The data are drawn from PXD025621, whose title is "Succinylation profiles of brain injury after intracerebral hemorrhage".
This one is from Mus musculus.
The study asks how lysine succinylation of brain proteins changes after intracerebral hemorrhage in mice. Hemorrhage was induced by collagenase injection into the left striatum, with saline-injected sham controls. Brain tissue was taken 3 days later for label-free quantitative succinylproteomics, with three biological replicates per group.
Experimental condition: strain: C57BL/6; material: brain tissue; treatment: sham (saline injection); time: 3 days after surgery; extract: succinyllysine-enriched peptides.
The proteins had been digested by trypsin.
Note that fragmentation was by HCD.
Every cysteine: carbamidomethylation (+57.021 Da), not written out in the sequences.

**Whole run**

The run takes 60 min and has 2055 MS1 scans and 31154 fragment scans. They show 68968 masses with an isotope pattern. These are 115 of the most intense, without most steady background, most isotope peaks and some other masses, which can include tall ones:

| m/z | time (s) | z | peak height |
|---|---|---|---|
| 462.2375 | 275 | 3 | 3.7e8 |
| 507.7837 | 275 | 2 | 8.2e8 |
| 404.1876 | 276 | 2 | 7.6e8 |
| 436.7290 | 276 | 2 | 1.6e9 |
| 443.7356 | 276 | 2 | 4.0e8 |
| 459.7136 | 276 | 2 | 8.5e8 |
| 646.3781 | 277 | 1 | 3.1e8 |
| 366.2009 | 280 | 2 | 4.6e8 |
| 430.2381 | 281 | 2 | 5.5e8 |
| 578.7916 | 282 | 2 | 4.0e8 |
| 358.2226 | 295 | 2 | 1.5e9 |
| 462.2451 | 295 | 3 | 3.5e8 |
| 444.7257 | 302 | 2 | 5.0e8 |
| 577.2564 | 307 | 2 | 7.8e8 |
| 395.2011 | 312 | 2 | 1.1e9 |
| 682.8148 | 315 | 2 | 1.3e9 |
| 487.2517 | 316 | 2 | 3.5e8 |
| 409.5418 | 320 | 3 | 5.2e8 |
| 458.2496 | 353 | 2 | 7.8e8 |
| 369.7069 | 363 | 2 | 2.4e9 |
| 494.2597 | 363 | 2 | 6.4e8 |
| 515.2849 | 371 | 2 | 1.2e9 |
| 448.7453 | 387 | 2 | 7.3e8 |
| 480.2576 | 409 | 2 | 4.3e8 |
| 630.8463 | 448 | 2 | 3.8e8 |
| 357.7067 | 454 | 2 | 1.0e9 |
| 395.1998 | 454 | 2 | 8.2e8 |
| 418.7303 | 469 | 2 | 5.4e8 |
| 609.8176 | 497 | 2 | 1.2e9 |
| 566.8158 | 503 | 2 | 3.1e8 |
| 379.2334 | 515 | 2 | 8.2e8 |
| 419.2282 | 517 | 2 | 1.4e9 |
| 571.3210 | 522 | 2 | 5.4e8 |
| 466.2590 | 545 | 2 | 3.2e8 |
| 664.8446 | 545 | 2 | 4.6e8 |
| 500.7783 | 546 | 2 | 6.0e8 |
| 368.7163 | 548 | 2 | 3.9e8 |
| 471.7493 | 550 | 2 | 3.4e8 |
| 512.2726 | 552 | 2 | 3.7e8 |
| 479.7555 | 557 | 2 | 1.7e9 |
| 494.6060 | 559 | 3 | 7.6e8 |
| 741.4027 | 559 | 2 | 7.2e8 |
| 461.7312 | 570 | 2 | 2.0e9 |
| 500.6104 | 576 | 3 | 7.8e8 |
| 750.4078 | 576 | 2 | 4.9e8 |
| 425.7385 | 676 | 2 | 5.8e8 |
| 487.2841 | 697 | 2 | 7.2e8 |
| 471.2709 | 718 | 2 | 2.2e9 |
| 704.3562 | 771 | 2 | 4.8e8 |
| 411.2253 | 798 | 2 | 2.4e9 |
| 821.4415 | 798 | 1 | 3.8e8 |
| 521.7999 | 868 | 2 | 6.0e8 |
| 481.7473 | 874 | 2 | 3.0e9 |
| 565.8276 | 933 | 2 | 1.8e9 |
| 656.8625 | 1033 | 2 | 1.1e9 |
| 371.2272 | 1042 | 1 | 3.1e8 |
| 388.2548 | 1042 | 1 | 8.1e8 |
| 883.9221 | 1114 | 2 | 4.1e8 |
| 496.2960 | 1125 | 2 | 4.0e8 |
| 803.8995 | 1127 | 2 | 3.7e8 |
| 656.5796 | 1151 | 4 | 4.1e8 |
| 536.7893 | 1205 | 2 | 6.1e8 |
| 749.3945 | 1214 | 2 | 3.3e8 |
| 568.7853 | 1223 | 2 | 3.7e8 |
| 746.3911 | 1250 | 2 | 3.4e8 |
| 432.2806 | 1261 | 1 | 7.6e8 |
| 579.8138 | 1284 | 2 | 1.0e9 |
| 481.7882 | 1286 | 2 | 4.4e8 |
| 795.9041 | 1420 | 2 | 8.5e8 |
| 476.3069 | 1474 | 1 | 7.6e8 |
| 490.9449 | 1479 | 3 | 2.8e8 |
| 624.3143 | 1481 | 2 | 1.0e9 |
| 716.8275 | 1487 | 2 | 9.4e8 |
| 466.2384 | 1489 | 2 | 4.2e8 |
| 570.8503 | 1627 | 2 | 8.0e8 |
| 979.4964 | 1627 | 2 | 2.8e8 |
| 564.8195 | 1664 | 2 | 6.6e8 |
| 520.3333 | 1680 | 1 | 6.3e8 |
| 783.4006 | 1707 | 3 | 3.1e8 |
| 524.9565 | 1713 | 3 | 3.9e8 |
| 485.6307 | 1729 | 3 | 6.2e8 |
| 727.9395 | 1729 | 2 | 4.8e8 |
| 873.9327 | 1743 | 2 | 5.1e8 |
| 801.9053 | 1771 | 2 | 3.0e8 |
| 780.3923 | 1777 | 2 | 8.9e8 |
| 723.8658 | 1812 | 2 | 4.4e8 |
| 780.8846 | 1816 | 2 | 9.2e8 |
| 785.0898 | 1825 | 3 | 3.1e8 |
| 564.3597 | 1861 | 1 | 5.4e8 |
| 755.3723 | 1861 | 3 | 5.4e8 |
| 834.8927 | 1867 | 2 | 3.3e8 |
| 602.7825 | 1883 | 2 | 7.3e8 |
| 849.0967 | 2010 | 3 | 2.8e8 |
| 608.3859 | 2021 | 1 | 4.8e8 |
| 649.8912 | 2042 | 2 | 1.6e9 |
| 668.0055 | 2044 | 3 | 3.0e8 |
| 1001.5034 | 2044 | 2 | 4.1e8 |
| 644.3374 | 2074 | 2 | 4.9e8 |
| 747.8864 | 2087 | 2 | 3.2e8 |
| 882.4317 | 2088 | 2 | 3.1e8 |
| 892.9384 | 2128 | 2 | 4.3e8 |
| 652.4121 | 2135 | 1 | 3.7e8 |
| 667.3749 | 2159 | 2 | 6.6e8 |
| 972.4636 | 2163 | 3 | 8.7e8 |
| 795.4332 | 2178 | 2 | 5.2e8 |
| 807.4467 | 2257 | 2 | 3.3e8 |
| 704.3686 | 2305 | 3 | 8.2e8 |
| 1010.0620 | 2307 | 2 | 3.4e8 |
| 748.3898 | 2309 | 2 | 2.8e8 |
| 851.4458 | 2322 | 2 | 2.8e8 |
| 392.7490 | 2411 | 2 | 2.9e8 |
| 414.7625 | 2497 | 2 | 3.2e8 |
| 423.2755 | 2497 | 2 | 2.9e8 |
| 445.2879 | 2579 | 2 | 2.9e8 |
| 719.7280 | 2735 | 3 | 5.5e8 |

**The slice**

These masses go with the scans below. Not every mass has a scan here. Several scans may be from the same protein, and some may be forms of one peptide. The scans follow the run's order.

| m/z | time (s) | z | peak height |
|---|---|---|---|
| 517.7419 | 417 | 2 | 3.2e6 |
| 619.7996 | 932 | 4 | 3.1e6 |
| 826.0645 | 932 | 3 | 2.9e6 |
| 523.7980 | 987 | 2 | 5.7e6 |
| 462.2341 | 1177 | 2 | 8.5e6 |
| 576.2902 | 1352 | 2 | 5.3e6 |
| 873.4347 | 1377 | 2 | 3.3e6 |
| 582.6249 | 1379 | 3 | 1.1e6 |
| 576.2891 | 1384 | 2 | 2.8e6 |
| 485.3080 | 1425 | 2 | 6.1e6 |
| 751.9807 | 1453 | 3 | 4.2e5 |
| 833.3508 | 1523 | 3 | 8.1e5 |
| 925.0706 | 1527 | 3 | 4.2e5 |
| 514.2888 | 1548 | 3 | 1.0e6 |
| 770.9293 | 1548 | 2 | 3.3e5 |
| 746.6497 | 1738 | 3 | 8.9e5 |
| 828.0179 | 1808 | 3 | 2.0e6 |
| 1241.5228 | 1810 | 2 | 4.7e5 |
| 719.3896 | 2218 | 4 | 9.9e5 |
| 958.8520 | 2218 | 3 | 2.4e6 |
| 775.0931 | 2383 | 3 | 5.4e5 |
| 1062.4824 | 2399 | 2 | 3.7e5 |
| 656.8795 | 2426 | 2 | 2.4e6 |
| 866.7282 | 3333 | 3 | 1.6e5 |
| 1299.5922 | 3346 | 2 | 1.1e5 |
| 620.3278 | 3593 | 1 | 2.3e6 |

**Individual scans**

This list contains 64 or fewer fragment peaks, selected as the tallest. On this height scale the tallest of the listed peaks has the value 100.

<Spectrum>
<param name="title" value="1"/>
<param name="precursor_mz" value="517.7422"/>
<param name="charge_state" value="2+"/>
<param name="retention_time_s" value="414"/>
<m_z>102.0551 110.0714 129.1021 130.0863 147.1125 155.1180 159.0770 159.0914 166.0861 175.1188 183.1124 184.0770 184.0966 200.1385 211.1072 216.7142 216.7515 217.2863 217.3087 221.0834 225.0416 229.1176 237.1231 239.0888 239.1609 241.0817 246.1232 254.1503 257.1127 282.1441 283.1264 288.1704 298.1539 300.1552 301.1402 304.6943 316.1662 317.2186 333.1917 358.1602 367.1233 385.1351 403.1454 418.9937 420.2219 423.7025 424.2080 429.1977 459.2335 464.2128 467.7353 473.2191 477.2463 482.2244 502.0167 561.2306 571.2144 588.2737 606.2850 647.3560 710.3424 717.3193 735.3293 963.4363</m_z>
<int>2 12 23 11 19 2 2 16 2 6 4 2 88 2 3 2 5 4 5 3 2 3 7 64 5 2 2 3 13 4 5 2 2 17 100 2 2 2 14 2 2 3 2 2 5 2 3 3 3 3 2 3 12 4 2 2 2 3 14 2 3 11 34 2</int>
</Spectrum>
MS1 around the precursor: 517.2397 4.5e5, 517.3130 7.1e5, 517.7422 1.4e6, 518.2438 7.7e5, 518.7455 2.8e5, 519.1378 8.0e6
Top candidate: AK(succ)EEGSWK
Certainty: confident, 99%
Source protein: Sodium/potassium-transporting ATPase subunit beta-1 (Atp1b1, P14094)
Annotated peaks: y1 at 147.1125; y2 at 333.1917; y3 at 420.2219; y4 at 477.2463; y5 at 606.2850; y6 at 735.3293; y7 at 963.4363; y7^2+ at 482.2244; b2 at 300.1552; b3 at 429.1977; y1-18 at 129.1021; y1-17 at 130.0863; y2-17 at 316.1662; y4-18 at 459.2335; y5-18 at 588.2737; y6-18 at 717.3193; y7-18^2+ at 473.2191; b2-18 at 282.1441; b2-17 at 283.1264; int(EEGS) at 403.1454; Imm-E at 102.0551; Imm-W at 159.0914

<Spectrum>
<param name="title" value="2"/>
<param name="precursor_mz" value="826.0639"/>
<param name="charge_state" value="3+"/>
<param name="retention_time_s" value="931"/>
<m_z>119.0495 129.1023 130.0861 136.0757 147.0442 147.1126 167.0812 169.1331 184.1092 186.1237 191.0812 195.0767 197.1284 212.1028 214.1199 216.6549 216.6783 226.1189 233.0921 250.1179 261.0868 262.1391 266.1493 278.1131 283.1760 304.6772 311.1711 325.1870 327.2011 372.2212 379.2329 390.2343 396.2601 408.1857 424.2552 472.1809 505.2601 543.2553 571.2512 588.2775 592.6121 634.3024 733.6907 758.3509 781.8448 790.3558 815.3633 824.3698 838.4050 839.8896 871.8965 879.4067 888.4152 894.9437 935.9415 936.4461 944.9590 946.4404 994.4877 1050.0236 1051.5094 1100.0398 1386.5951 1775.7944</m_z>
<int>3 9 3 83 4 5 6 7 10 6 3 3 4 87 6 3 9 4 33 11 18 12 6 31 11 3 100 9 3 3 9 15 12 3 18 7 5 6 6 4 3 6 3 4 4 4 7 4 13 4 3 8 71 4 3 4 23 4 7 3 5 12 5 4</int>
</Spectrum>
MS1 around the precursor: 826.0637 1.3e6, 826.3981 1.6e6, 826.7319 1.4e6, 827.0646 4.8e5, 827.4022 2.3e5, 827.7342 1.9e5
Top candidate: YNPNVLPVQCTGK(succ)RDEDKDK
Certainty: confident, 99%
Source protein: Sodium/potassium-transporting ATPase subunit beta-1 (Atp1b1, P14094)
Annotated peaks: y1 at 147.1126; y2 at 262.1391; y3 at 390.2343; y4 at 505.2601; y5 at 634.3024; y12^2+ at 790.3558; y13^2+ at 839.8896; y14^2+ at 888.4152; y15^2+ at 944.9590; y16^2+ at 994.4877; y17^2+ at 1051.5094; y18^2+ at 1100.0398; y18^3+ at 733.6907; b2 at 278.1131; b5 at 588.2775; y1-18 at 129.1023; y1-17 at 130.0861; y3-18 at 372.2212; y12-17^2+ at 781.8448; y14-18^2+ at 879.4067; y15-18^2+ at 935.9415; y15-17^2+ at 936.4461; b2-17 at 261.0868; b4-17 at 472.1809; b5-17 at 571.2512; a2 at 250.1179; int(PV-28) at 169.1331; int(NP-28) at 184.1092; int(NV-28) at 186.1237; int(PV) at 197.1284; int(NP) at 212.1028; int(NV) at 214.1199; int(PNV) at 311.1711; int(PVQ) at 325.1870; int(NVL) at 327.2011; int(PNVL) at 424.2552; Imm-Y at 136.0757

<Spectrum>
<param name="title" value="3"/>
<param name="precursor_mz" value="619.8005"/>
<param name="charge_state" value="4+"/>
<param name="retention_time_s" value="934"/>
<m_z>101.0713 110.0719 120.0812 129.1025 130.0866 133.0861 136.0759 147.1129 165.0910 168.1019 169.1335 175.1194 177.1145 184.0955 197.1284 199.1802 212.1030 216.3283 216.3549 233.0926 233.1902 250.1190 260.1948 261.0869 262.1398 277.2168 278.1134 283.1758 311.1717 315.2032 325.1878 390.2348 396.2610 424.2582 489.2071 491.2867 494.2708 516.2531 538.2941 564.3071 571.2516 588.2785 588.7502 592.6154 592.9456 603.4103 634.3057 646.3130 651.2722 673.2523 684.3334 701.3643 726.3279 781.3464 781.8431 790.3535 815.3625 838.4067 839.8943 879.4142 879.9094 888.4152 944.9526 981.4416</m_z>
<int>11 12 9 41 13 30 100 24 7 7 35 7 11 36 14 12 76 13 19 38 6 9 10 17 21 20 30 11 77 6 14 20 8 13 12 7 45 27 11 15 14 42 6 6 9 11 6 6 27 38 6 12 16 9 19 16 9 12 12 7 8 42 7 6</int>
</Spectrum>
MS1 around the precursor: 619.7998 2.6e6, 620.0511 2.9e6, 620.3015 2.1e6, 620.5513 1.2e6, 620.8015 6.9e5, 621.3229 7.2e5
Same neutral mass as scan 2, at another charge and at about the same time. The peaks in common include that scan's y1, y2, y3, y5, y12^2+, y13^2+, y14^2+ and y15^2+.
Top candidate: YNPNVLPVQCTGK(succ)RDEDKDK
Certainty: confident, 98%
Source protein: Sodium/potassium-transporting ATPase subunit beta-1 (Atp1b1, P14094)
Annotated peaks: y1 at 147.1129; y2 at 262.1398; y3 at 390.2348; y5 at 634.3057; y5^3+ at 212.1030; y10^2+ at 646.3130; y11^2+ at 726.3279; y12^2+ at 790.3535; y13^2+ at 839.8943; y14^2+ at 888.4152; y14^3+ at 592.6154; y15^2+ at 944.9526; b2 at 278.1134; b4 at 489.2071; b5 at 588.2785; b6 at 701.3643; y1-18 at 129.1025; y1-17 at 130.0866; y12-18^2+ at 781.3464; y12-17^2+ at 781.8431; y14-18^2+ at 879.4142; y14-17^2+ at 879.9094; b2-17 at 261.0869; b5-17 at 571.2516; b6-17 at 684.3334; a2 at 250.1190; int(PV-28) at 169.1335; int(PV) at 197.1284; int(PNV) at 311.1717; int(PVQ) at 325.1878; int(PNVL) at 424.2582; Imm-Q at 101.0713; Imm-Y at 136.0759; y14^3+ isotope at 592.9456

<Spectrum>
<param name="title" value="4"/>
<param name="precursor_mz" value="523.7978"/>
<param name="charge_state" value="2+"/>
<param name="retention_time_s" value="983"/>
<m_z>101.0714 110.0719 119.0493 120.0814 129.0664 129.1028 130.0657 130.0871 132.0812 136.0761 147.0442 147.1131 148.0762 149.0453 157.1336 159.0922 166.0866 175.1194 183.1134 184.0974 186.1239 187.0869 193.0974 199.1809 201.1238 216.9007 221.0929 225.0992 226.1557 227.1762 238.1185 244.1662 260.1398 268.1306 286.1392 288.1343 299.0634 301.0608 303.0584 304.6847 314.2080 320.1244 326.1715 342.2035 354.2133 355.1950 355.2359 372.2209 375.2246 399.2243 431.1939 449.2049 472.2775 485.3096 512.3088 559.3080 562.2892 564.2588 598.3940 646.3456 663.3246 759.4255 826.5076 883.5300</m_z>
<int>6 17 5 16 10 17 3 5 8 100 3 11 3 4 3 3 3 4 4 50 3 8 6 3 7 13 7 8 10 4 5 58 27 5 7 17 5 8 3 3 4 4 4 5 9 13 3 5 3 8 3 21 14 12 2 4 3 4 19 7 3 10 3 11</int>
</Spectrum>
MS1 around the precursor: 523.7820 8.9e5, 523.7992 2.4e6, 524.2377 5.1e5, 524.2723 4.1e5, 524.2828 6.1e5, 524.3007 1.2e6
Top candidate: YGK(succ)LLQPK
Certainty: probable, 90%
Source protein: Sodium/potassium-transporting ATPase subunit beta-1 (Atp1b1, P14094)
Annotated peaks: y1 at 147.1131; y2 at 244.1662; y3 at 372.2209; y4 at 485.3096; y5 at 598.3940; y6 at 826.5076; y7 at 883.5300; b2 at 221.0929; b3 at 449.2049; b4 at 562.2892; y1-18 at 129.1028; y1-17 at 130.0871; y2-18 at 226.1557; y3-18 at 354.2133; y3-17 at 355.1950; b3-18 at 431.1939; a2 at 193.0974; int(LL-28) at 199.1809; int(LL) at 227.1762; int(GK(succ)) at 286.1392; int(K(succ)L-28) at 314.2080; int(K(succ)L) at 342.2035; int(LLQ) at 355.2359; int(GK(succ)L) at 399.2243; int(GK(succ)LL) at 512.3088; Imm-Q at 101.0714; Imm-Y at 136.0761

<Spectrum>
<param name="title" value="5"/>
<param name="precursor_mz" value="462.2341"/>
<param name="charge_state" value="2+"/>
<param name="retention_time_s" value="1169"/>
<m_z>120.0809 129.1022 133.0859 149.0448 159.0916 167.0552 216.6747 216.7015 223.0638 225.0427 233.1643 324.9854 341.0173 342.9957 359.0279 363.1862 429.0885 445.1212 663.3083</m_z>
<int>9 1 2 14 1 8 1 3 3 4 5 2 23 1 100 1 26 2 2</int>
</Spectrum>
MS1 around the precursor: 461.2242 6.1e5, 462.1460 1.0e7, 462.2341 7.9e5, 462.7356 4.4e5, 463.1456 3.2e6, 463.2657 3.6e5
Top candidate: FIWNSEK
Certainty: possible, 60%
Source protein: Sodium/potassium-transporting ATPase subunit beta-1 (Atp1b1, P14094), if the peptide is right
Annotated peaks: y3 at 363.1862; y5 at 663.3083; y1-18 at 129.1022; a2 at 233.1643; Imm-F at 120.0809; Imm-W at 159.0916

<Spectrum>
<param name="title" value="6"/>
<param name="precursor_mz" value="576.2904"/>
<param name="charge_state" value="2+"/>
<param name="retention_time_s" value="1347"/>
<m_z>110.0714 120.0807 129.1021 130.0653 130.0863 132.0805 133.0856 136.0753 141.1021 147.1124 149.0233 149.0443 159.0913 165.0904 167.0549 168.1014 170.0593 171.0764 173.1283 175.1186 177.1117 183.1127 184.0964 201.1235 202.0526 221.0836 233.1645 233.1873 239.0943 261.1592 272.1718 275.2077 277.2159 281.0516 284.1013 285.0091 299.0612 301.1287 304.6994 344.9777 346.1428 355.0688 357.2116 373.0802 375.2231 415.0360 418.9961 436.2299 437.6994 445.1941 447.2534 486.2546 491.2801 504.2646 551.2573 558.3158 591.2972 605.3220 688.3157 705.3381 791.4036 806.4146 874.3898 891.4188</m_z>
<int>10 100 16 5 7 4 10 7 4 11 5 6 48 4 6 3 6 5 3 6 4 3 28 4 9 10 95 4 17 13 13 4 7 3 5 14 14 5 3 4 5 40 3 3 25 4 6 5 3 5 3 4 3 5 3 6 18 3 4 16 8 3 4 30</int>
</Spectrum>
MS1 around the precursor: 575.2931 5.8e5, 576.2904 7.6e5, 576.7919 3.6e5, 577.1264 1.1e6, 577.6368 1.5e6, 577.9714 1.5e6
Top candidate: FIWNSEK(succ)K
Certainty: confident, 99%
Source protein: Sodium/potassium-transporting ATPase subunit beta-1 (Atp1b1, P14094)
Annotated peaks: y1 at 147.1124; y2 at 375.2231; y3 at 504.2646; y4 at 591.2972; y5 at 705.3381; y6 at 891.4188; b2 at 261.1592; y1-18 at 129.1021; y1-17 at 130.0863; y2-18 at 357.2116; y3-18 at 486.2546; y5-17 at 688.3157; y6-17 at 874.3898; y6-17^2+ at 437.6994; a2 at 233.1645; int(WN) at 301.1287; int(SEK(succ)) at 445.1941; Imm-F at 120.0807; Imm-W at 159.0913

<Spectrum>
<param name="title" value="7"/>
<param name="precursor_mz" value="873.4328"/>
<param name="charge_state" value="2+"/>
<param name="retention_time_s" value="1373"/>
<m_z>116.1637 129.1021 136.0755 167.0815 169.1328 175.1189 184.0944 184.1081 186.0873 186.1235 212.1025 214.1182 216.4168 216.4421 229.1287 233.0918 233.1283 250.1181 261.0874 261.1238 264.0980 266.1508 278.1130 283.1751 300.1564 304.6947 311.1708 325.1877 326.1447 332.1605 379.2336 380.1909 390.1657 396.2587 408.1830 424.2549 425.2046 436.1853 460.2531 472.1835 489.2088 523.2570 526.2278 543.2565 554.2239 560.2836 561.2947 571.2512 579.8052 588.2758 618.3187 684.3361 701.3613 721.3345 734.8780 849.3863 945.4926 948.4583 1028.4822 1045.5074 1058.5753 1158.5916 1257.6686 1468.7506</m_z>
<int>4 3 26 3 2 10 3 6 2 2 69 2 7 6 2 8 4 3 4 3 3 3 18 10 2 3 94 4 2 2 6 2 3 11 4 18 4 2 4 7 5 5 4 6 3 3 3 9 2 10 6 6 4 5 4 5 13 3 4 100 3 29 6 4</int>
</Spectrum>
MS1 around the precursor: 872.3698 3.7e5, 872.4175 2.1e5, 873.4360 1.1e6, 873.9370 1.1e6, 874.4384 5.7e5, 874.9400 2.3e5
Against scan 2, the neutral mass is about 730.32 Da lighter. The peaks in common include that scan's b2 and b5. Moved by the same mass, divided by the ion's charge: scan 2's y14^2+ to 523.2570 (y8^2+ here), y15^2+ to 579.8052 (y9^2+ here), y18^2+ to 734.8780 (y12^2+ here).
Top candidate: YNPNVLPVQCTGK(succ)R
Certainty: confident, 99%
Source protein: Sodium/potassium-transporting ATPase subunit beta-1 (Atp1b1, P14094)
Annotated peaks: y1 at 175.1189; y3 at 460.2531; y4 at 561.2947; y5 at 721.3345; y6 at 849.3863; y7 at 948.4583; y8 at 1045.5074; y8^2+ at 523.2570; y9 at 1158.5916; y9^2+ at 579.8052; y10 at 1257.6686; y12 at 1468.7506; y12^2+ at 734.8780; b2 at 278.1130; b4 at 489.2088; b5 at 588.2758; b6 at 701.3613; y8-17 at 1028.4822; b2-17 at 261.0874; b4-17 at 472.1835; b5-17 at 571.2512; b6-17 at 684.3361; a2 at 250.1181; a5 at 560.2836; int(NP-28) at 184.1081; int(NV-28) at 186.1235; int(NP) at 212.1025; int(NV) at 214.1182; int(PNV) at 311.1708; int(PVQ) at 325.1877; int(NPN) at 326.1447; int(PNVL) at 424.2549; Imm-Y at 136.0755

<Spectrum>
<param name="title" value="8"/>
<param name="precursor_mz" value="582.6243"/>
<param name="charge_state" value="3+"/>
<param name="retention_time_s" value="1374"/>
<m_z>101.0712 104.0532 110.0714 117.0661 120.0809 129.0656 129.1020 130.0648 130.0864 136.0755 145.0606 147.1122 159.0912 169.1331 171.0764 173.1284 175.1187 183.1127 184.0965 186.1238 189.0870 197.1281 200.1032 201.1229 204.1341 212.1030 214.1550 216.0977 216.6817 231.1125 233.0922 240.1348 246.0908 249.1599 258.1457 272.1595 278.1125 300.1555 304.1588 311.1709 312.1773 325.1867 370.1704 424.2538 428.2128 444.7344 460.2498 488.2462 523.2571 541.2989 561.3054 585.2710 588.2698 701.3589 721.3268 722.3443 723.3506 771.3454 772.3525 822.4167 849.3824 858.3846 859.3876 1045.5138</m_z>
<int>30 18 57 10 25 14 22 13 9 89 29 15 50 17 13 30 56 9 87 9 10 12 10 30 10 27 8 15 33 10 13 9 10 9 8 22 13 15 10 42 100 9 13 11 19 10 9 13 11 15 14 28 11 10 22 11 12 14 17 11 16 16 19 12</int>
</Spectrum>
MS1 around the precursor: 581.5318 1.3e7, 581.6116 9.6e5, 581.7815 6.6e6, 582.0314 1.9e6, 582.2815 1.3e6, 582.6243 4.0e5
Same neutral mass as scan 7, in a different charge state and at about the same time. The peaks in common include that scan's b5, b6, y1, y3, y5, y6, y8 and y8^2+.
Top candidate: YNPNVLPVQCTGK(succ)R
Certainty: confident, 99%
Source protein: Sodium/potassium-transporting ATPase subunit beta-1 (Atp1b1, P14094)
Annotated peaks: y1 at 175.1187; y3 at 460.2498; y5 at 721.3268; y6 at 849.3824; y8 at 1045.5138; y8^2+ at 523.2571; b2 at 278.1125; b5 at 588.2698; b6 at 701.3589; Imm-Q at 101.0712; Imm-Y at 136.0755

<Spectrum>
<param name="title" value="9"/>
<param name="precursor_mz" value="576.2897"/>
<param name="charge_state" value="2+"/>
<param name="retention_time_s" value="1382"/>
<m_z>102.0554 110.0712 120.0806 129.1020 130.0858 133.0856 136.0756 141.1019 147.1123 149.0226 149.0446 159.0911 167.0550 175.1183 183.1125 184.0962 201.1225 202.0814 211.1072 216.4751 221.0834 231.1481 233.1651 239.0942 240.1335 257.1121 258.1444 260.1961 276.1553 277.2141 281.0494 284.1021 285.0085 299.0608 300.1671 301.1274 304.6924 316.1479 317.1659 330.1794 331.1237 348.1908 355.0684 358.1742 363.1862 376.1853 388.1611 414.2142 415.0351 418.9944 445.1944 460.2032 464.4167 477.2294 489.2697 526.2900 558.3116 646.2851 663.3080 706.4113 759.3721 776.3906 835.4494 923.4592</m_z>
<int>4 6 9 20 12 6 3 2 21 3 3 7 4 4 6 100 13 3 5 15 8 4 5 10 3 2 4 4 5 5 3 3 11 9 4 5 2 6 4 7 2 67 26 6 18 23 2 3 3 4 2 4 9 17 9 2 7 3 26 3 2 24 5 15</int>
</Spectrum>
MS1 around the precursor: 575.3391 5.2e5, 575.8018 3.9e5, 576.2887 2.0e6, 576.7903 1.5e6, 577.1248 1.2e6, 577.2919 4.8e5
Top candidate: K(succ)FIWNSEK
Certainty: confident, 99%
Source protein: Sodium/potassium-transporting ATPase subunit beta-1 (Atp1b1, P14094)
Annotated peaks: y1 at 147.1123; y2 at 276.1553; y3 at 363.1862; y4 at 477.2294; y5 at 663.3080; y6 at 776.3906; y7 at 923.4592; b2 at 376.1853; b3 at 489.2697; y1-18 at 129.1020; y1-17 at 130.0858; y2-18 at 258.1444; y4-17 at 460.2032; y5-17 at 646.2851; y6-17 at 759.3721; b2-18 at 358.1742; a1 at 201.1225; a2 at 348.1908; int(NS) at 202.0814; int(IW) at 300.1671; int(WN) at 301.1274; int(NSE) at 331.1237; int(WNS) at 388.1611; int(IWN) at 414.2142; Imm-E at 102.0554; Imm-F at 120.0806; Imm-W at 159.0911

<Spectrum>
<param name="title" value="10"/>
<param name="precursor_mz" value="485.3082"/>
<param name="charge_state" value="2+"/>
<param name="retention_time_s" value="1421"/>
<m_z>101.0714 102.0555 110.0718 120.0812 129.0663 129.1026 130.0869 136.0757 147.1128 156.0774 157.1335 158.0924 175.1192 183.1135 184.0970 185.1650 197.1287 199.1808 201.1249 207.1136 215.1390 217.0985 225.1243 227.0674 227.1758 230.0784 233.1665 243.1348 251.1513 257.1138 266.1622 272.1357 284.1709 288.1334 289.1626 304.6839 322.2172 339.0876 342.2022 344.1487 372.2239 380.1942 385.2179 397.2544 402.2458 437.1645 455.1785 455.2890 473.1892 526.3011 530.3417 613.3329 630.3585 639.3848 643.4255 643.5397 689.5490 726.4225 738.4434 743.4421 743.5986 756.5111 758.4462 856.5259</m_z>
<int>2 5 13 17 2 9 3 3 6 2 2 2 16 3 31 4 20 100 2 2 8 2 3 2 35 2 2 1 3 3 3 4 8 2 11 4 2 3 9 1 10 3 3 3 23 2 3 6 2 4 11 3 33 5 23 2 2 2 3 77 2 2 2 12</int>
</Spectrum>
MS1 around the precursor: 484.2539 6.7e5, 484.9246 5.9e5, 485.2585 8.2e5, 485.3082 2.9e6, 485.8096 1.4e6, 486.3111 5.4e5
Top candidate: IIIK(succ)LNR
Certainty: probable, 90%
Source protein: Sodium/potassium-transporting ATPase subunit beta-1 (Atp1b1, P14094)
Annotated peaks: y1 at 175.1192; y2 at 289.1626; y3 at 402.2458; y4 at 630.3585; y5 at 743.4421; y5^2+ at 372.2239; y6 at 856.5259; b2 at 227.1758; y1-17 at 158.0924; y2-17 at 272.1357; y3-17 at 385.2179; y4-17 at 613.3329; y5-17 at 726.4225; a2 at 199.1808; int(IK(succ)) at 342.2022; int(IIK(succ)) at 455.2890

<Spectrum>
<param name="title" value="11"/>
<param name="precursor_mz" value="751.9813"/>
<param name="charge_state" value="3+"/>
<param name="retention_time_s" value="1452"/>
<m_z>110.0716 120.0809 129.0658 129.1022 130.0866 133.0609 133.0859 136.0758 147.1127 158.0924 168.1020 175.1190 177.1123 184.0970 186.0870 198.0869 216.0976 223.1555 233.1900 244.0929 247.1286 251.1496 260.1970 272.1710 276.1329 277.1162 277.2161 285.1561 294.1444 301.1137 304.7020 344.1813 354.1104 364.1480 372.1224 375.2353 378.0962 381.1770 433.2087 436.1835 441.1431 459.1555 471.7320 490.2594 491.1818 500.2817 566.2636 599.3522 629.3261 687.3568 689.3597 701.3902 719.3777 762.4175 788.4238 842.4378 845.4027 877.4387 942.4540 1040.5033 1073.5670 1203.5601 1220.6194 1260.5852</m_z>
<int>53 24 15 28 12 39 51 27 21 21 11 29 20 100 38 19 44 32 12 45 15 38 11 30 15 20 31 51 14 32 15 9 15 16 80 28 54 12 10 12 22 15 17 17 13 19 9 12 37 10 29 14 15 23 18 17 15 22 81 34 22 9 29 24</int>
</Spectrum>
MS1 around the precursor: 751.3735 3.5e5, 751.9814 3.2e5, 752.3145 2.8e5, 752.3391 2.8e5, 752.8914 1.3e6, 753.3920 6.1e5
Top candidate: DDM(ox)IFEDCGNVPSEPK(succ)ER
Certainty: probable, 90%
Source protein: Sodium/potassium-transporting ATPase subunit beta-1 (Atp1b1, P14094)
Annotated peaks: y1 at 175.1190; y4 at 629.3261; y6 at 845.4027; y7 at 942.4540; y7^2+ at 471.7320; b3 at 378.0962; b4 at 491.1818; y1-17 at 158.0924; Imm-F at 120.0809

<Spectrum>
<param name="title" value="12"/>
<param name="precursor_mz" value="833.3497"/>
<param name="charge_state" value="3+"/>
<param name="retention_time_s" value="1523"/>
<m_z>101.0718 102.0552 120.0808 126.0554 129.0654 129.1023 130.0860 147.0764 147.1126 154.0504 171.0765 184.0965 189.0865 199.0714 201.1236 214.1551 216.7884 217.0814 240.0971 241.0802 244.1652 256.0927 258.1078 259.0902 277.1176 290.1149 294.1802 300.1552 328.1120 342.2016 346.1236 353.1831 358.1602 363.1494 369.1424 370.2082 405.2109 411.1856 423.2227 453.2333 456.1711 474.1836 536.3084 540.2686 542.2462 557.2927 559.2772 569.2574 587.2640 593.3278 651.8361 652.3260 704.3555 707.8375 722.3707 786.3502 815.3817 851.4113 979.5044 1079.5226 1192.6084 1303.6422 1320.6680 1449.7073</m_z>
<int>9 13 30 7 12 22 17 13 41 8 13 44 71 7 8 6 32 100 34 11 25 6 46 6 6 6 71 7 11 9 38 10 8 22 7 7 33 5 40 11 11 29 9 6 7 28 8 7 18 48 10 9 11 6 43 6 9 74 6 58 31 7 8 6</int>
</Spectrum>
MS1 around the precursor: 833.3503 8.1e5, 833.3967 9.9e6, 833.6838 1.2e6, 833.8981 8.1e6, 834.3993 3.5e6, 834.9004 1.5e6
Top candidate: DSAQK(succ)DDM(ox)IFEDCGNVPSEPK
Certainty: possible, 60%
Source protein: Sodium/potassium-transporting ATPase subunit beta-1 (Atp1b1, P14094), if the peptide is right
Annotated peaks: y1 at 147.1126; y2 at 244.1652; y5 at 557.2927; y1-18 at 129.1023; y1-17 at 130.0860; y5-17 at 540.2686; y8-18^2+ at 405.2109; b3-18 at 256.0927; Imm-Q at 101.0718; Imm-E at 102.0552; Imm-F at 120.0808

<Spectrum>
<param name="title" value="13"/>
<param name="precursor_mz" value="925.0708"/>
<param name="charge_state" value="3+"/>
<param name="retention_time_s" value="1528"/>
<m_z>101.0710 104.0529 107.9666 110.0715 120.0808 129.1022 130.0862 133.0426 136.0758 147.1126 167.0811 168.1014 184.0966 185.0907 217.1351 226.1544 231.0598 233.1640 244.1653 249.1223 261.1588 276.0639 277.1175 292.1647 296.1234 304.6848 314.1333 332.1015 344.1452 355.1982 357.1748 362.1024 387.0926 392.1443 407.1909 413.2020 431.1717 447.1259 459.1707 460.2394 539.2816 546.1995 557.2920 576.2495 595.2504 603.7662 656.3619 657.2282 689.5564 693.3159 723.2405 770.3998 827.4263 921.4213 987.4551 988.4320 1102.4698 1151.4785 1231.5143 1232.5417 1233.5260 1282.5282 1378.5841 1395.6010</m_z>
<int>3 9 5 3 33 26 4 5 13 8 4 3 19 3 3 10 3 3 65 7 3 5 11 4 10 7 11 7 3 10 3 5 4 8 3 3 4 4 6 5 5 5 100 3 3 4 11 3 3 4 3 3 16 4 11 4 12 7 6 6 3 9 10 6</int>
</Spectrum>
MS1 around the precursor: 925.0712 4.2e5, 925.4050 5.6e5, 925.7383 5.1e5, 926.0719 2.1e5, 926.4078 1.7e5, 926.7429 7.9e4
Top candidate: YKDSAQK(succ)DDMIFEDCGNVPSEPK
Certainty: confident, 99%
Source protein: Sodium/potassium-transporting ATPase subunit beta-1 (Atp1b1, P14094)
Annotated peaks: y1 at 147.1126; y2 at 244.1653; y4 at 460.2394; y5 at 557.2920; y6 at 656.3619; y7 at 770.3998; y8 at 827.4263; y9 at 987.4551; y10 at 1102.4698; y11 at 1231.5143; y12 at 1378.5841; b2 at 292.1647; b3 at 407.1909; b6 at 693.3159; b7 at 921.4213; b9 at 1151.4785; b9^2+ at 576.2495; b10 at 1282.5282; b11 at 1395.6010; y1-18 at 129.1022; y1-17 at 130.0862; y2-18 at 226.1544; y3-18 at 355.1982; y5-18 at 539.2816; int(PS-18) at 167.0811; int(PS) at 185.0907; int(DD) at 231.0598; int(IF-28) at 233.1640; int(FE-28) at 249.1223; int(IF) at 261.1588; int(DC) at 276.0639; int(FE) at 277.1175; int(PSE-18) at 296.1234; int(PSE) at 314.1333; int(CGN) at 332.1015; int(K(succ)D) at 344.1452; int(QK(succ)) at 357.1748; int(DDM) at 362.1024; int(FED) at 392.1443; int(VPSE) at 413.2020; int(CGNV) at 431.1717; int(DCGN) at 447.1259; int(K(succ)DD) at 459.1707; Imm-Q at 101.0710; Imm-M at 104.0529; Imm-F at 120.0808; Imm-C(cam) at 133.0426; Imm-Y at 136.0758

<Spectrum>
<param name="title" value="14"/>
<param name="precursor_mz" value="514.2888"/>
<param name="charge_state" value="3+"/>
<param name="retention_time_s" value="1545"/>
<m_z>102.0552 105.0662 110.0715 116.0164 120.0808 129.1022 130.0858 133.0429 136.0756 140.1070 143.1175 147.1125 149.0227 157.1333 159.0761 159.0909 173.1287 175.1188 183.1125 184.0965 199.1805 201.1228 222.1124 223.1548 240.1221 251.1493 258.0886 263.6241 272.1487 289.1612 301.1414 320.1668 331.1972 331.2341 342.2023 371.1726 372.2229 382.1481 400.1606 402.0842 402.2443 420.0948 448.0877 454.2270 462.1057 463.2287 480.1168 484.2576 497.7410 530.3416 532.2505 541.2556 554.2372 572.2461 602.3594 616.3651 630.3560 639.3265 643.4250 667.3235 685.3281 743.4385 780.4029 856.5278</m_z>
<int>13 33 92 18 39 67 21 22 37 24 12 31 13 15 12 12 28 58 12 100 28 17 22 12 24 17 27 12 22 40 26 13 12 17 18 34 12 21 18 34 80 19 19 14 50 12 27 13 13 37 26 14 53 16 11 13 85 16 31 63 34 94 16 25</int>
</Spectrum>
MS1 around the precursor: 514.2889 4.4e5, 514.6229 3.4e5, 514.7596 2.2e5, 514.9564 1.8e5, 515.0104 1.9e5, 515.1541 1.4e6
Against scan 10, this peptide measures about 571.24 Da heavier. The peaks in common include that scan's y1, y2, y3, y4, y5, y5^2+ and y6.
Top candidate: EGKPCIIIK(succ)LNR
Certainty: confident, 99%
Source protein: Sodium/potassium-transporting ATPase subunit beta-1 (Atp1b1, P14094)
Annotated peaks: y1 at 175.1188; y2 at 289.1612; y3 at 402.2443; y4 at 630.3560; y5 at 743.4385; y5^2+ at 372.2229; y6 at 856.5278; b5 at 572.2461; b6 at 685.3281; b5-18 at 554.2372; b6-18 at 667.3235; b7-18 at 780.4029; a1 at 102.0552; a2 at 159.0761; int(PCI) at 371.1726; int(PCII) at 484.2576; Imm-C(cam) at 133.0429

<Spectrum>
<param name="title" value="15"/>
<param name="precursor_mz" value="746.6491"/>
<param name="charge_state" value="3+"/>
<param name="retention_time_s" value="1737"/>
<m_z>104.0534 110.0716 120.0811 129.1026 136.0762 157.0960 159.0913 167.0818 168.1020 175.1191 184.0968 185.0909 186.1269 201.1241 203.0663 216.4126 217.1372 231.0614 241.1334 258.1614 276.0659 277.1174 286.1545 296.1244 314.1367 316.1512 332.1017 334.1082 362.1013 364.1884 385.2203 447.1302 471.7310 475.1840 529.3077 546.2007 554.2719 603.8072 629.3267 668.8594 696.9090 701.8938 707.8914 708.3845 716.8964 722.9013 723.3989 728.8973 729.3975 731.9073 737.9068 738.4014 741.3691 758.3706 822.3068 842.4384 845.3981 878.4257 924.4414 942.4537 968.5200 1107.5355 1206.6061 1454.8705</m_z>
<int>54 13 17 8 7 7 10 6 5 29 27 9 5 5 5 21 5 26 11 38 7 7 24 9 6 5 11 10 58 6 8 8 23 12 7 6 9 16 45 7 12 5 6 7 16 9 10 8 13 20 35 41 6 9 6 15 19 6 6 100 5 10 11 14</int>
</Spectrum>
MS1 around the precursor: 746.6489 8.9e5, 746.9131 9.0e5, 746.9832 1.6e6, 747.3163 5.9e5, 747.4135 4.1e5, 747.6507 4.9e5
Relative to scan 11, the neutral mass is about 16.00 Da lighter. Shared peaks include scan 11's y1, y4, y6, y7 and y7^2+. Shifted by that mass: scan 11's b3 to 362.1013, b4 to 475.1840.
Top candidate: DDMIFEDCGNVPSEPK(succ)ER
Certainty: probable, 90%
Source protein: Sodium/potassium-transporting ATPase subunit beta-1 (Atp1b1, P14094)
Annotated peaks: y1 at 175.1191; y4 at 629.3267; y5 at 758.3706; y6 at 845.3981; y7 at 942.4537; y7^2+ at 471.7310; b2 at 231.0614; b3 at 362.1013; b4 at 475.1840; y2-18 at 286.1545; y7-18 at 924.4414; a2 at 203.0663; a3 at 334.1082; int(PS-28) at 157.0960; int(PS-18) at 167.0818; int(PS) at 185.0909; int(DC) at 276.0659; int(FE) at 277.1174; int(PSE-18) at 296.1244; int(PSE) at 314.1367; int(CGN) at 332.1017; int(DCGN) at 447.1302; Imm-M at 104.0534; Imm-F at 120.0811

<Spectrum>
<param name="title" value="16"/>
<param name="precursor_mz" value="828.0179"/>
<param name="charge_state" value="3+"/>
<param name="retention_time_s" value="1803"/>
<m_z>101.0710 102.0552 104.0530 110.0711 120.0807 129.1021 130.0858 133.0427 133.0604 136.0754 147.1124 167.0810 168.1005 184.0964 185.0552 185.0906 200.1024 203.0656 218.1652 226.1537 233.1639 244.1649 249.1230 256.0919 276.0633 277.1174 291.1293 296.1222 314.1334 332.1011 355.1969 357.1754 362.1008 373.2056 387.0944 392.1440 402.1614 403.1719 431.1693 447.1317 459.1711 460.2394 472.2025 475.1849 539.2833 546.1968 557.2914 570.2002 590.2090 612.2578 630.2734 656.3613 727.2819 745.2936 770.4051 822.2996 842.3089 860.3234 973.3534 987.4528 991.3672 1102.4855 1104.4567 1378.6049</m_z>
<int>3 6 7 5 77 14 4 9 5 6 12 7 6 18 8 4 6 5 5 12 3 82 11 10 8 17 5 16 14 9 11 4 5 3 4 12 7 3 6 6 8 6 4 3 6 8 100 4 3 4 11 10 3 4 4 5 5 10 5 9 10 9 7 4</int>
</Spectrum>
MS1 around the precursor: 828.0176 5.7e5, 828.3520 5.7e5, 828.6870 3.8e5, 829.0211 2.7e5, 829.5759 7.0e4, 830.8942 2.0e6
Compared with scan 13, this peptide measures about 291.16 Da lighter. Recurring here: scan 13's y2, y4, y5, y6, y7, y9, y10 and y12. Moved by the same mass: scan 13's b6 to 402.1614 (b4 here), b7 to 630.2734 (b5 here), b9 to 860.3234 (b7 here), b10 to 991.3672 (b8 here), b11 to 1104.4567 (b9 here).
Top candidate: DSAQK(succ)DDMIFEDCGNVPSEPK
Certainty: confident, 99%
Source protein: Sodium/potassium-transporting ATPase subunit beta-1 (Atp1b1, P14094)
Annotated peaks: y1 at 147.1124; y2 at 244.1649; y3 at 373.2056; y4 at 460.2394; y5 at 557.2914; y6 at 656.3613; y7 at 770.4051; y9 at 987.4528; y10 at 1102.4855; y12 at 1378.6049; b2 at 203.0656; b4 at 402.1614; b5 at 630.2734; b6 at 745.2936; b7 at 860.3234; b8 at 991.3672; b9 at 1104.4567; y1-18 at 129.1021; y1-17 at 130.0858; y2-18 at 226.1537; y3-18 at 355.1969; y5-18 at 539.2833; b2-18 at 185.0552; b3-18 at 256.0919; b5-18 at 612.2578; b6-18 at 727.2819; b7-18 at 842.3089; b8-18 at 973.3534; int(PS-18) at 167.0810; int(PS) at 185.0906; int(AQ) at 200.1024; int(FE-28) at 249.1230; int(DC) at 276.0633; int(FE) at 277.1174; int(PSE-18) at 296.1222; int(PSE) at 314.1334; int(CGN) at 332.1011; int(QK(succ)) at 357.1754; int(DDM) at 362.1008; int(FED) at 392.1440; int(CGNV) at 431.1693; int(DCGN) at 447.1317; int(K(succ)DD) at 459.1711; int(QK(succ)D) at 472.2025; int(DDMI) at 475.1849; int(K(succ)DDM) at 590.2090; Imm-Q at 101.0710; Imm-E at 102.0552; Imm-M at 104.0530; Imm-F at 120.0807; Imm-C(cam) at 133.0427

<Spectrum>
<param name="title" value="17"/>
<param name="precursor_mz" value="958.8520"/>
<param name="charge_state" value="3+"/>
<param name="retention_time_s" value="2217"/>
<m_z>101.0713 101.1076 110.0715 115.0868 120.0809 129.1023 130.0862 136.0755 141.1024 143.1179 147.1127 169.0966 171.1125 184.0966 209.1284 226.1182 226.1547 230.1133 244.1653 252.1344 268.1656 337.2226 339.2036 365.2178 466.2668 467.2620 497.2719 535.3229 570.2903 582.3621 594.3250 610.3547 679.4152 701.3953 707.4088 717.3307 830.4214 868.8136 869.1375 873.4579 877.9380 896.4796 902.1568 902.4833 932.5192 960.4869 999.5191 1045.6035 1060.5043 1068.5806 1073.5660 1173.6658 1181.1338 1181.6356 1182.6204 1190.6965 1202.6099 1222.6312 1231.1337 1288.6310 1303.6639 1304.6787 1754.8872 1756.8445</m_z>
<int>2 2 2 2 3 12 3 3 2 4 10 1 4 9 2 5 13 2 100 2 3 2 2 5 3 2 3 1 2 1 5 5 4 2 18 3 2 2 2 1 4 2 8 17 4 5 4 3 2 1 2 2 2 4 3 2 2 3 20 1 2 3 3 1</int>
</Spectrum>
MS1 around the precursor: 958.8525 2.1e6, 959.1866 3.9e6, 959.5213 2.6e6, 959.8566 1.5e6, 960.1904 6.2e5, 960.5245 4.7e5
Top candidate: VAPPGLTQIPQIQK(succ)TEISFRPNDPK
Certainty: confident, 99%
Source protein: Sodium/potassium-transporting ATPase subunit beta-1 (Atp1b1, P14094)
Annotated peaks: y1 at 147.1127; y2 at 244.1653; y5 at 570.2903; y7 at 873.4579; y8 at 960.4869; y9 at 1073.5660; y10 at 1202.6099; y11 at 1303.6639; y13^2+ at 830.4214; y16^2+ at 999.5191; b2 at 171.1125; b3 at 268.1656; b4 at 365.2178; b6 at 535.3229; y1-18 at 129.1023; y1-17 at 130.0862; y2-18 at 226.1547; a2 at 143.1179; a4 at 337.2226; int(AP-28) at 141.1024; int(AP) at 169.0966; int(PQ) at 226.1182; int(TQ) at 230.1133; int(PPG) at 252.1344; int(QIP) at 339.2036; int(PPGLT) at 466.2668; int(QIPQ) at 467.2620; int(PGLTQ) at 497.2719; int(PPGLTQ) at 594.3250; int(PGLTQI) at 610.3547; Imm-Q at 101.0713; Imm-K at 101.1076; Imm-F at 120.0809; y11 isotope at 1304.6787

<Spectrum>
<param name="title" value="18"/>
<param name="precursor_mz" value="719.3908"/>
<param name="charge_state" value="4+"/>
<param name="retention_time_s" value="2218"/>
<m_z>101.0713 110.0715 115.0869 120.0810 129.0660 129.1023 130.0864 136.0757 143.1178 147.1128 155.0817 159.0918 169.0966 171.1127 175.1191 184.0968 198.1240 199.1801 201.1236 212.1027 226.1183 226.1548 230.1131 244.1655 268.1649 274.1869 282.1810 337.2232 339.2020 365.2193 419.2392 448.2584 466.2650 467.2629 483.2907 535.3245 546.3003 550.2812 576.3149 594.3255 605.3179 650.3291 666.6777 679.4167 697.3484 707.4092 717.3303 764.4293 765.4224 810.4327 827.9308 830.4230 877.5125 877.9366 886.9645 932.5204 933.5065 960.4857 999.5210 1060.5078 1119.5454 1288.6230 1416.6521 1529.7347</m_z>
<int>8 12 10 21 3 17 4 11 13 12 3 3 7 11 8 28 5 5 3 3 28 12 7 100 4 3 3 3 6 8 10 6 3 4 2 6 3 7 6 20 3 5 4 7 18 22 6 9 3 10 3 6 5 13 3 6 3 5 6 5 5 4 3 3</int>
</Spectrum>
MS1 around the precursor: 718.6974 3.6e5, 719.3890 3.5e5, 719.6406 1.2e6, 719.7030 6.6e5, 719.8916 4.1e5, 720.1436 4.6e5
The same neutral mass as scan 17, in a different charge state and at about the same time. The peaks in common include scan 17's b3, b4, b6, y1, y2, y8, y13^2+ and y16^2+.
Top candidate: VAPPGLTQIPQIQK(succ)TEISFRPNDPK
Certainty: probable, 90%
Source protein: Sodium/potassium-transporting ATPase subunit beta-1 (Atp1b1, P14094)
Annotated peaks: y1 at 147.1128; y2 at 244.1655; y8 at 960.4857; y13^2+ at 830.4230; y14^2+ at 886.9645; y16^2+ at 999.5210; y16^3+ at 666.6777; b2 at 171.1127; b3 at 268.1649; b4 at 365.2193; b6 at 535.3245; b8 at 764.4293; b9 at 877.5125; y1-18 at 129.1023; y1-17 at 130.0864; y2-18 at 226.1548; a2 at 143.1178; a4 at 337.2232; int(QIP) at 339.2020; int(PPGLT) at 466.2650; int(QIPQ) at 467.2629; int(PPGLTQ) at 594.3255; Imm-Q at 101.0713; Imm-F at 120.0810

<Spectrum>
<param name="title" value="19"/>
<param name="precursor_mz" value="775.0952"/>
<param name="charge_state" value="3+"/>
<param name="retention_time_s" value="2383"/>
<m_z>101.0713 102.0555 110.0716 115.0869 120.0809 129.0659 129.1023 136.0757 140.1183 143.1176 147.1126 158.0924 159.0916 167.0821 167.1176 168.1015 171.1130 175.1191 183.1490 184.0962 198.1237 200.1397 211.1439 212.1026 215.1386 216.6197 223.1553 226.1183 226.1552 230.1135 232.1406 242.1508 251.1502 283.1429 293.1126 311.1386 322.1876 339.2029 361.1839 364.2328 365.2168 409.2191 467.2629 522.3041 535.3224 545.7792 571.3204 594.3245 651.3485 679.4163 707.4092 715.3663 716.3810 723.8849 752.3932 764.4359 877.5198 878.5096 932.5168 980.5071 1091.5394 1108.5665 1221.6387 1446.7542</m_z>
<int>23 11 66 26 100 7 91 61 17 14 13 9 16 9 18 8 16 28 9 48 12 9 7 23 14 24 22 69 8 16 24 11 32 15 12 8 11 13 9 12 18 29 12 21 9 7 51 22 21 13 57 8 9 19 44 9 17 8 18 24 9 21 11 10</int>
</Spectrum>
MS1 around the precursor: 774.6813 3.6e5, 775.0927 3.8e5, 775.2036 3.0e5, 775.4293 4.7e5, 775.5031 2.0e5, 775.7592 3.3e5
Relative to scan 18, this peptide measures about 551.27 Da lighter. Shared peaks include that scan's b2, b4, b6, b8 and b9. Moved by the same mass, divided by the ion's charge: that scan's y8 to 409.2191 (y3 here), y16^2+ to 723.8849 (y11^2+ here).
Top candidate: VAPPGLTQIPQIQK(succ)TEISFR
Certainty: probable, 90%
Source protein: Sodium/potassium-transporting ATPase subunit beta-1 (Atp1b1, P14094)
Annotated peaks: y1 at 175.1191; y2 at 322.1876; y3 at 409.2191; y4 at 522.3041; y5 at 651.3485; y6 at 752.3932; y7 at 980.5071; y8 at 1108.5665; y9 at 1221.6387; y11 at 1446.7542; y11^2+ at 723.8849; b2 at 171.1130; b4 at 365.2168; b6 at 535.3224; b8 at 764.4359; b9 at 877.5198; y1-17 at 158.0924; y8-17 at 1091.5394; y8-18^2+ at 545.7792; y11-17^2+ at 715.3663; a2 at 143.1176; int(QIP) at 339.2029; int(QIPQ) at 467.2629; int(PPGLTQ) at 594.3245; Imm-Q at 101.0713; Imm-E at 102.0555; Imm-F at 120.0809

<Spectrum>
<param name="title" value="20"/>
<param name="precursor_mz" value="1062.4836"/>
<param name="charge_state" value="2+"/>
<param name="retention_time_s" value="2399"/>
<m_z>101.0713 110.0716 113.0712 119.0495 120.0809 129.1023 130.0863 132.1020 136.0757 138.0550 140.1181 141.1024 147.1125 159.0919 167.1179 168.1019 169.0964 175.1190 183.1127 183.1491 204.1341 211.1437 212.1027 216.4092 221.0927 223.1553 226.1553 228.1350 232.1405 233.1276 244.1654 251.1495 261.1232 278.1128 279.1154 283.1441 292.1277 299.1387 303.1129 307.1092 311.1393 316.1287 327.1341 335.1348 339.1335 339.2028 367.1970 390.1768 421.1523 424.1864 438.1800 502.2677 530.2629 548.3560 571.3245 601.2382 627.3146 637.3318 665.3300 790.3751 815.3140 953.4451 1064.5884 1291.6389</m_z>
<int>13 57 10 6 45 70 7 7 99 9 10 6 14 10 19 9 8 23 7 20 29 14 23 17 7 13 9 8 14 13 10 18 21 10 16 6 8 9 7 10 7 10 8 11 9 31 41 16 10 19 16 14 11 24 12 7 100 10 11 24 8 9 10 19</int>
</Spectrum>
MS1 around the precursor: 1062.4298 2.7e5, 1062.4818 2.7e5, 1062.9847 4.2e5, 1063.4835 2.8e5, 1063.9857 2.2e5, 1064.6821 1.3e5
Top candidate: GMGGYYGFPLQYYPYYGK
Certainty: confident, 99%
Source protein: Sodium/potassium-transporting ATPase subunit beta-1 (Atp1b1, P14094)
Annotated peaks: y1 at 147.1125; y2 at 204.1341; y3 at 367.1970; y4 at 530.2629; y5 at 627.3146; y6 at 790.3751; y7 at 953.4451; y10 at 1291.6389; b4 at 303.1129; y1-18 at 129.1023; y1-17 at 130.0863; b8-18 at 815.3140; int(GGY) at 278.1128; int(PLQ) at 339.2028; int(YYP) at 424.1864; int(PLQY) at 502.2677; int(PLQYY) at 665.3300; Imm-Q at 101.0713; Imm-F at 120.0809; Imm-Y at 136.0757

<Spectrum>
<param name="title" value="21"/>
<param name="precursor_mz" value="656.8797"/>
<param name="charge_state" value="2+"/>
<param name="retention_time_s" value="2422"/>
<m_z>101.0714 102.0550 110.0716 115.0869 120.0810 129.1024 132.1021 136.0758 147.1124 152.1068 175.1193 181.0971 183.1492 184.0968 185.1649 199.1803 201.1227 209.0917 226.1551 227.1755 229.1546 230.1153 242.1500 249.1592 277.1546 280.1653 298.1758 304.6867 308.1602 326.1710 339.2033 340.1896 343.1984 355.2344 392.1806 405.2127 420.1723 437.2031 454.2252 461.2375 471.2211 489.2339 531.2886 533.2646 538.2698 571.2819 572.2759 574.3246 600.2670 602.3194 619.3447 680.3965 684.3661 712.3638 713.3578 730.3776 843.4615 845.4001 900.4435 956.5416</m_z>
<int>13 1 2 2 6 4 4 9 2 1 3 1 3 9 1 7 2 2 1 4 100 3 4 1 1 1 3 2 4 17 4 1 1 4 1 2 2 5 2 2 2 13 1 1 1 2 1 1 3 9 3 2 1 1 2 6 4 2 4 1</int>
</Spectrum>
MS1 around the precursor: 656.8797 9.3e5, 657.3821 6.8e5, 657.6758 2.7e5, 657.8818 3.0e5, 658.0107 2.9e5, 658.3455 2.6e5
Top candidate: LLQPK(succ)YLQPL
Certainty: probable, 90%
Source protein: Sodium/potassium-transporting ATPase subunit beta-1 (Atp1b1, P14094)
Annotated peaks: y1 at 132.1021; y2 at 229.1546; b2 at 227.1755; b3 at 355.2344; b5 at 680.3965; b6 at 843.4615; b7 at 956.5416; y3-18 at 339.2033; y3-17 at 340.1896; a2 at 199.1803; int(LQ) at 242.1500; int(YL-28) at 249.1592; int(YL) at 277.1546; int(PK(succ)-28) at 298.1758; int(PK(succ)) at 326.1710; int(K(succ)Y) at 392.1806; int(YLQ) at 405.2127; int(PK(succ)Y) at 489.2339; int(PK(succ)YL) at 602.3194; int(PK(succ)YLQ) at 730.3776; Imm-Q at 101.0714; Imm-Y at 136.0758

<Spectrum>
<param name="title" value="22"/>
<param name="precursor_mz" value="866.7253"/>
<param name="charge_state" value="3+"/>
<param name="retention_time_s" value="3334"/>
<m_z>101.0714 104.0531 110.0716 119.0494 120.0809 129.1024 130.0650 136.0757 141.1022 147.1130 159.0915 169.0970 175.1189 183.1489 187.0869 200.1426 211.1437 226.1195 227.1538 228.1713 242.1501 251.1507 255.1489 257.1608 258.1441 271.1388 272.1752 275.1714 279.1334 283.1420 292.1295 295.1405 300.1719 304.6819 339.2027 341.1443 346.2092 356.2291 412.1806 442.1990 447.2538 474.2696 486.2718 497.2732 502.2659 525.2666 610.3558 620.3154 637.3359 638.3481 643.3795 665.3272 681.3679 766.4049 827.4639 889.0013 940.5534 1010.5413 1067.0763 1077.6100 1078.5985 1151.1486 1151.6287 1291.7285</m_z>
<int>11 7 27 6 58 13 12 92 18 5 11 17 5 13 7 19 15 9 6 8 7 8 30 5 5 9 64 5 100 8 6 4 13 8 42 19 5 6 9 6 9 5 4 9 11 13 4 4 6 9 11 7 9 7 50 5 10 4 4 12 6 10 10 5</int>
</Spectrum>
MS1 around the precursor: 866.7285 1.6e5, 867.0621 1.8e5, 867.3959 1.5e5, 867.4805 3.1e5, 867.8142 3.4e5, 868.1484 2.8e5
Top candidate: VGNIEYFGMGGYYGFPLQYYPY
Certainty: unlikely, 30%
Source protein: Sodium/potassium-transporting ATPase subunit beta-1 (Atp1b1, P14094), if the peptide is right
Annotated peaks: y2 at 279.1334; y3 at 442.1990; b3 at 271.1388; a2 at 129.1024; int(PLQ) at 339.2027; int(FPLQ) at 486.2718; int(PLQY) at 502.2659; int(PLQYY) at 665.3272; Imm-Q at 101.0714; Imm-M at 104.0531; Imm-F at 120.0809; Imm-Y at 136.0757

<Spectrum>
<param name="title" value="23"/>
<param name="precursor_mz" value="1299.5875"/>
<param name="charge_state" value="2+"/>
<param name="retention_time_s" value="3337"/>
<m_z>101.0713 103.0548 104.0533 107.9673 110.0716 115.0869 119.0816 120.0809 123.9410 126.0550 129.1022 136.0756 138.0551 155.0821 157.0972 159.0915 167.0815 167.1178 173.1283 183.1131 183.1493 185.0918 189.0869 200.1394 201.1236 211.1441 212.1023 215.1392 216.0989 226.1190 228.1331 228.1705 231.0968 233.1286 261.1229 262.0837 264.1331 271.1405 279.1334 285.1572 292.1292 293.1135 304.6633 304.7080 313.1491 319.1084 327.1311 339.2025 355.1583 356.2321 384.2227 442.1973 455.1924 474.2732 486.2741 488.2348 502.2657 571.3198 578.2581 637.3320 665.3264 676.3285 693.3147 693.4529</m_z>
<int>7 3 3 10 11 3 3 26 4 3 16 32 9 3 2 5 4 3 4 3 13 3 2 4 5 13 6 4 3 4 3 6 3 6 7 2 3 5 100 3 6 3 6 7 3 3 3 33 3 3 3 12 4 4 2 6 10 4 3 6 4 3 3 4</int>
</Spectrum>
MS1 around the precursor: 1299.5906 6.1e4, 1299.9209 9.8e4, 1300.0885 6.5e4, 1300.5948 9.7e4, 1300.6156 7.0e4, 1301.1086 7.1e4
Top candidate: VGNIEYFGMGGYYGFPLQYYPY
Certainty: likely, 75%
Source protein: Sodium/potassium-transporting ATPase subunit beta-1 (Atp1b1, P14094), if the peptide is right
Annotated peaks: y2 at 279.1334; y3 at 442.1973; b2 at 157.0972; b3 at 271.1405; b4 at 384.2227; b6 at 676.3285; y2-18 at 261.1229; a2 at 129.1022; a4 at 356.2321; int(PL-28) at 183.1493; int(NI-28) at 200.1394; int(PL) at 211.1441; int(NI) at 228.1331; int(QY-28) at 264.1331; int(GNI) at 285.1572; int(QY) at 292.1292; int(EY) at 293.1135; int(YY) at 327.1311; int(PLQ) at 339.2025; int(QYY) at 455.1924; int(FPLQ) at 486.2741; int(PLQY) at 502.2657; int(PLQYY) at 665.3264; Imm-Q at 101.0713; Imm-M at 104.0533; Imm-F at 120.0809; Imm-Y at 136.0756

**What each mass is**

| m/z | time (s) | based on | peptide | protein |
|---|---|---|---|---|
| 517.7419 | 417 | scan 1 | AK(succ)EEGSWK | Atp1b1 |
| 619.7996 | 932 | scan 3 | YNPNVLPVQCTGK(succ)RDEDKDK | Atp1b1 |
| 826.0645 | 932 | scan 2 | YNPNVLPVQCTGK(succ)RDEDKDK | Atp1b1 |
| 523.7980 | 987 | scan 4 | YGK(succ)LLQPK | Atp1b1 |
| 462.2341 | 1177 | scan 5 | FIWNSEK (uncertain) | Atp1b1, if the peptide is right |
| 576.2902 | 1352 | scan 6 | FIWNSEK(succ)K | Atp1b1 |
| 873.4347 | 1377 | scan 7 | YNPNVLPVQCTGK(succ)R | Atp1b1 |
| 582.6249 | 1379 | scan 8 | YNPNVLPVQCTGK(succ)R | Atp1b1 |
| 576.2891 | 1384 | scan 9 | K(succ)FIWNSEK | Atp1b1 |
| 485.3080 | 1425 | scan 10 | IIIK(succ)LNR | Atp1b1 |
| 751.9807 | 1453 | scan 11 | DDM(ox)IFEDCGNVPSEPK(succ)ER | Atp1b1 |
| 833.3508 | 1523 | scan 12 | DSAQK(succ)DDM(ox)IFEDCGNVPSEPK (uncertain) | Atp1b1, if the peptide is right |
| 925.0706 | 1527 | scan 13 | YKDSAQK(succ)DDMIFEDCGNVPSEPK | Atp1b1 |
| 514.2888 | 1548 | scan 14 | EGKPCIIIK(succ)LNR | Atp1b1 |
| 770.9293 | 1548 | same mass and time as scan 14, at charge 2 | EGKPCIIIK(succ)LNR | Atp1b1 |
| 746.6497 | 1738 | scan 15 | DDMIFEDCGNVPSEPK(succ)ER | Atp1b1 |
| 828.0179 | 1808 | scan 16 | DSAQK(succ)DDMIFEDCGNVPSEPK | Atp1b1 |
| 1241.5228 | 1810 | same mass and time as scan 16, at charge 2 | DSAQK(succ)DDMIFEDCGNVPSEPK | Atp1b1 |
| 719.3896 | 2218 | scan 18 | VAPPGLTQIPQIQK(succ)TEISFRPNDPK | Atp1b1 |
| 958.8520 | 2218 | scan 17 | VAPPGLTQIPQIQK(succ)TEISFRPNDPK | Atp1b1 |
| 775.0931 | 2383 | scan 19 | VAPPGLTQIPQIQK(succ)TEISFR | Atp1b1 |
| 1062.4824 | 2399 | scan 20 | GMGGYYGFPLQYYPYYGK | Atp1b1 |
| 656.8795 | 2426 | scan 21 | LLQPK(succ)YLQPL | Atp1b1 |
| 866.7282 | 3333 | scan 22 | VGNIEYFGMGGYYGFPLQYYPY (only a guess) | Atp1b1, if the peptide is right |
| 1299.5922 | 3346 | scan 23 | VGNIEYFGMGGYYGFPLQYYPY (uncertain) | Atp1b1, if the peptide is right |
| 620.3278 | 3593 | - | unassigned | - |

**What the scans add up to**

- Scans 1, 2, 3, 4, 6, 7, 8, 9, 10, 11, 13, 14, 15, 16, 17, 18, 19, 20 and 21: 15 peptides of Sodium/potassium-transporting ATPase subunit beta-1 (Atp1b1, P14094). These scans cover residues 6-22, 72-96, 112-136, 171-182, 205-224 and 232-259 of its 304 residues. Scans 5, 12, 22 and 23 may belong here too.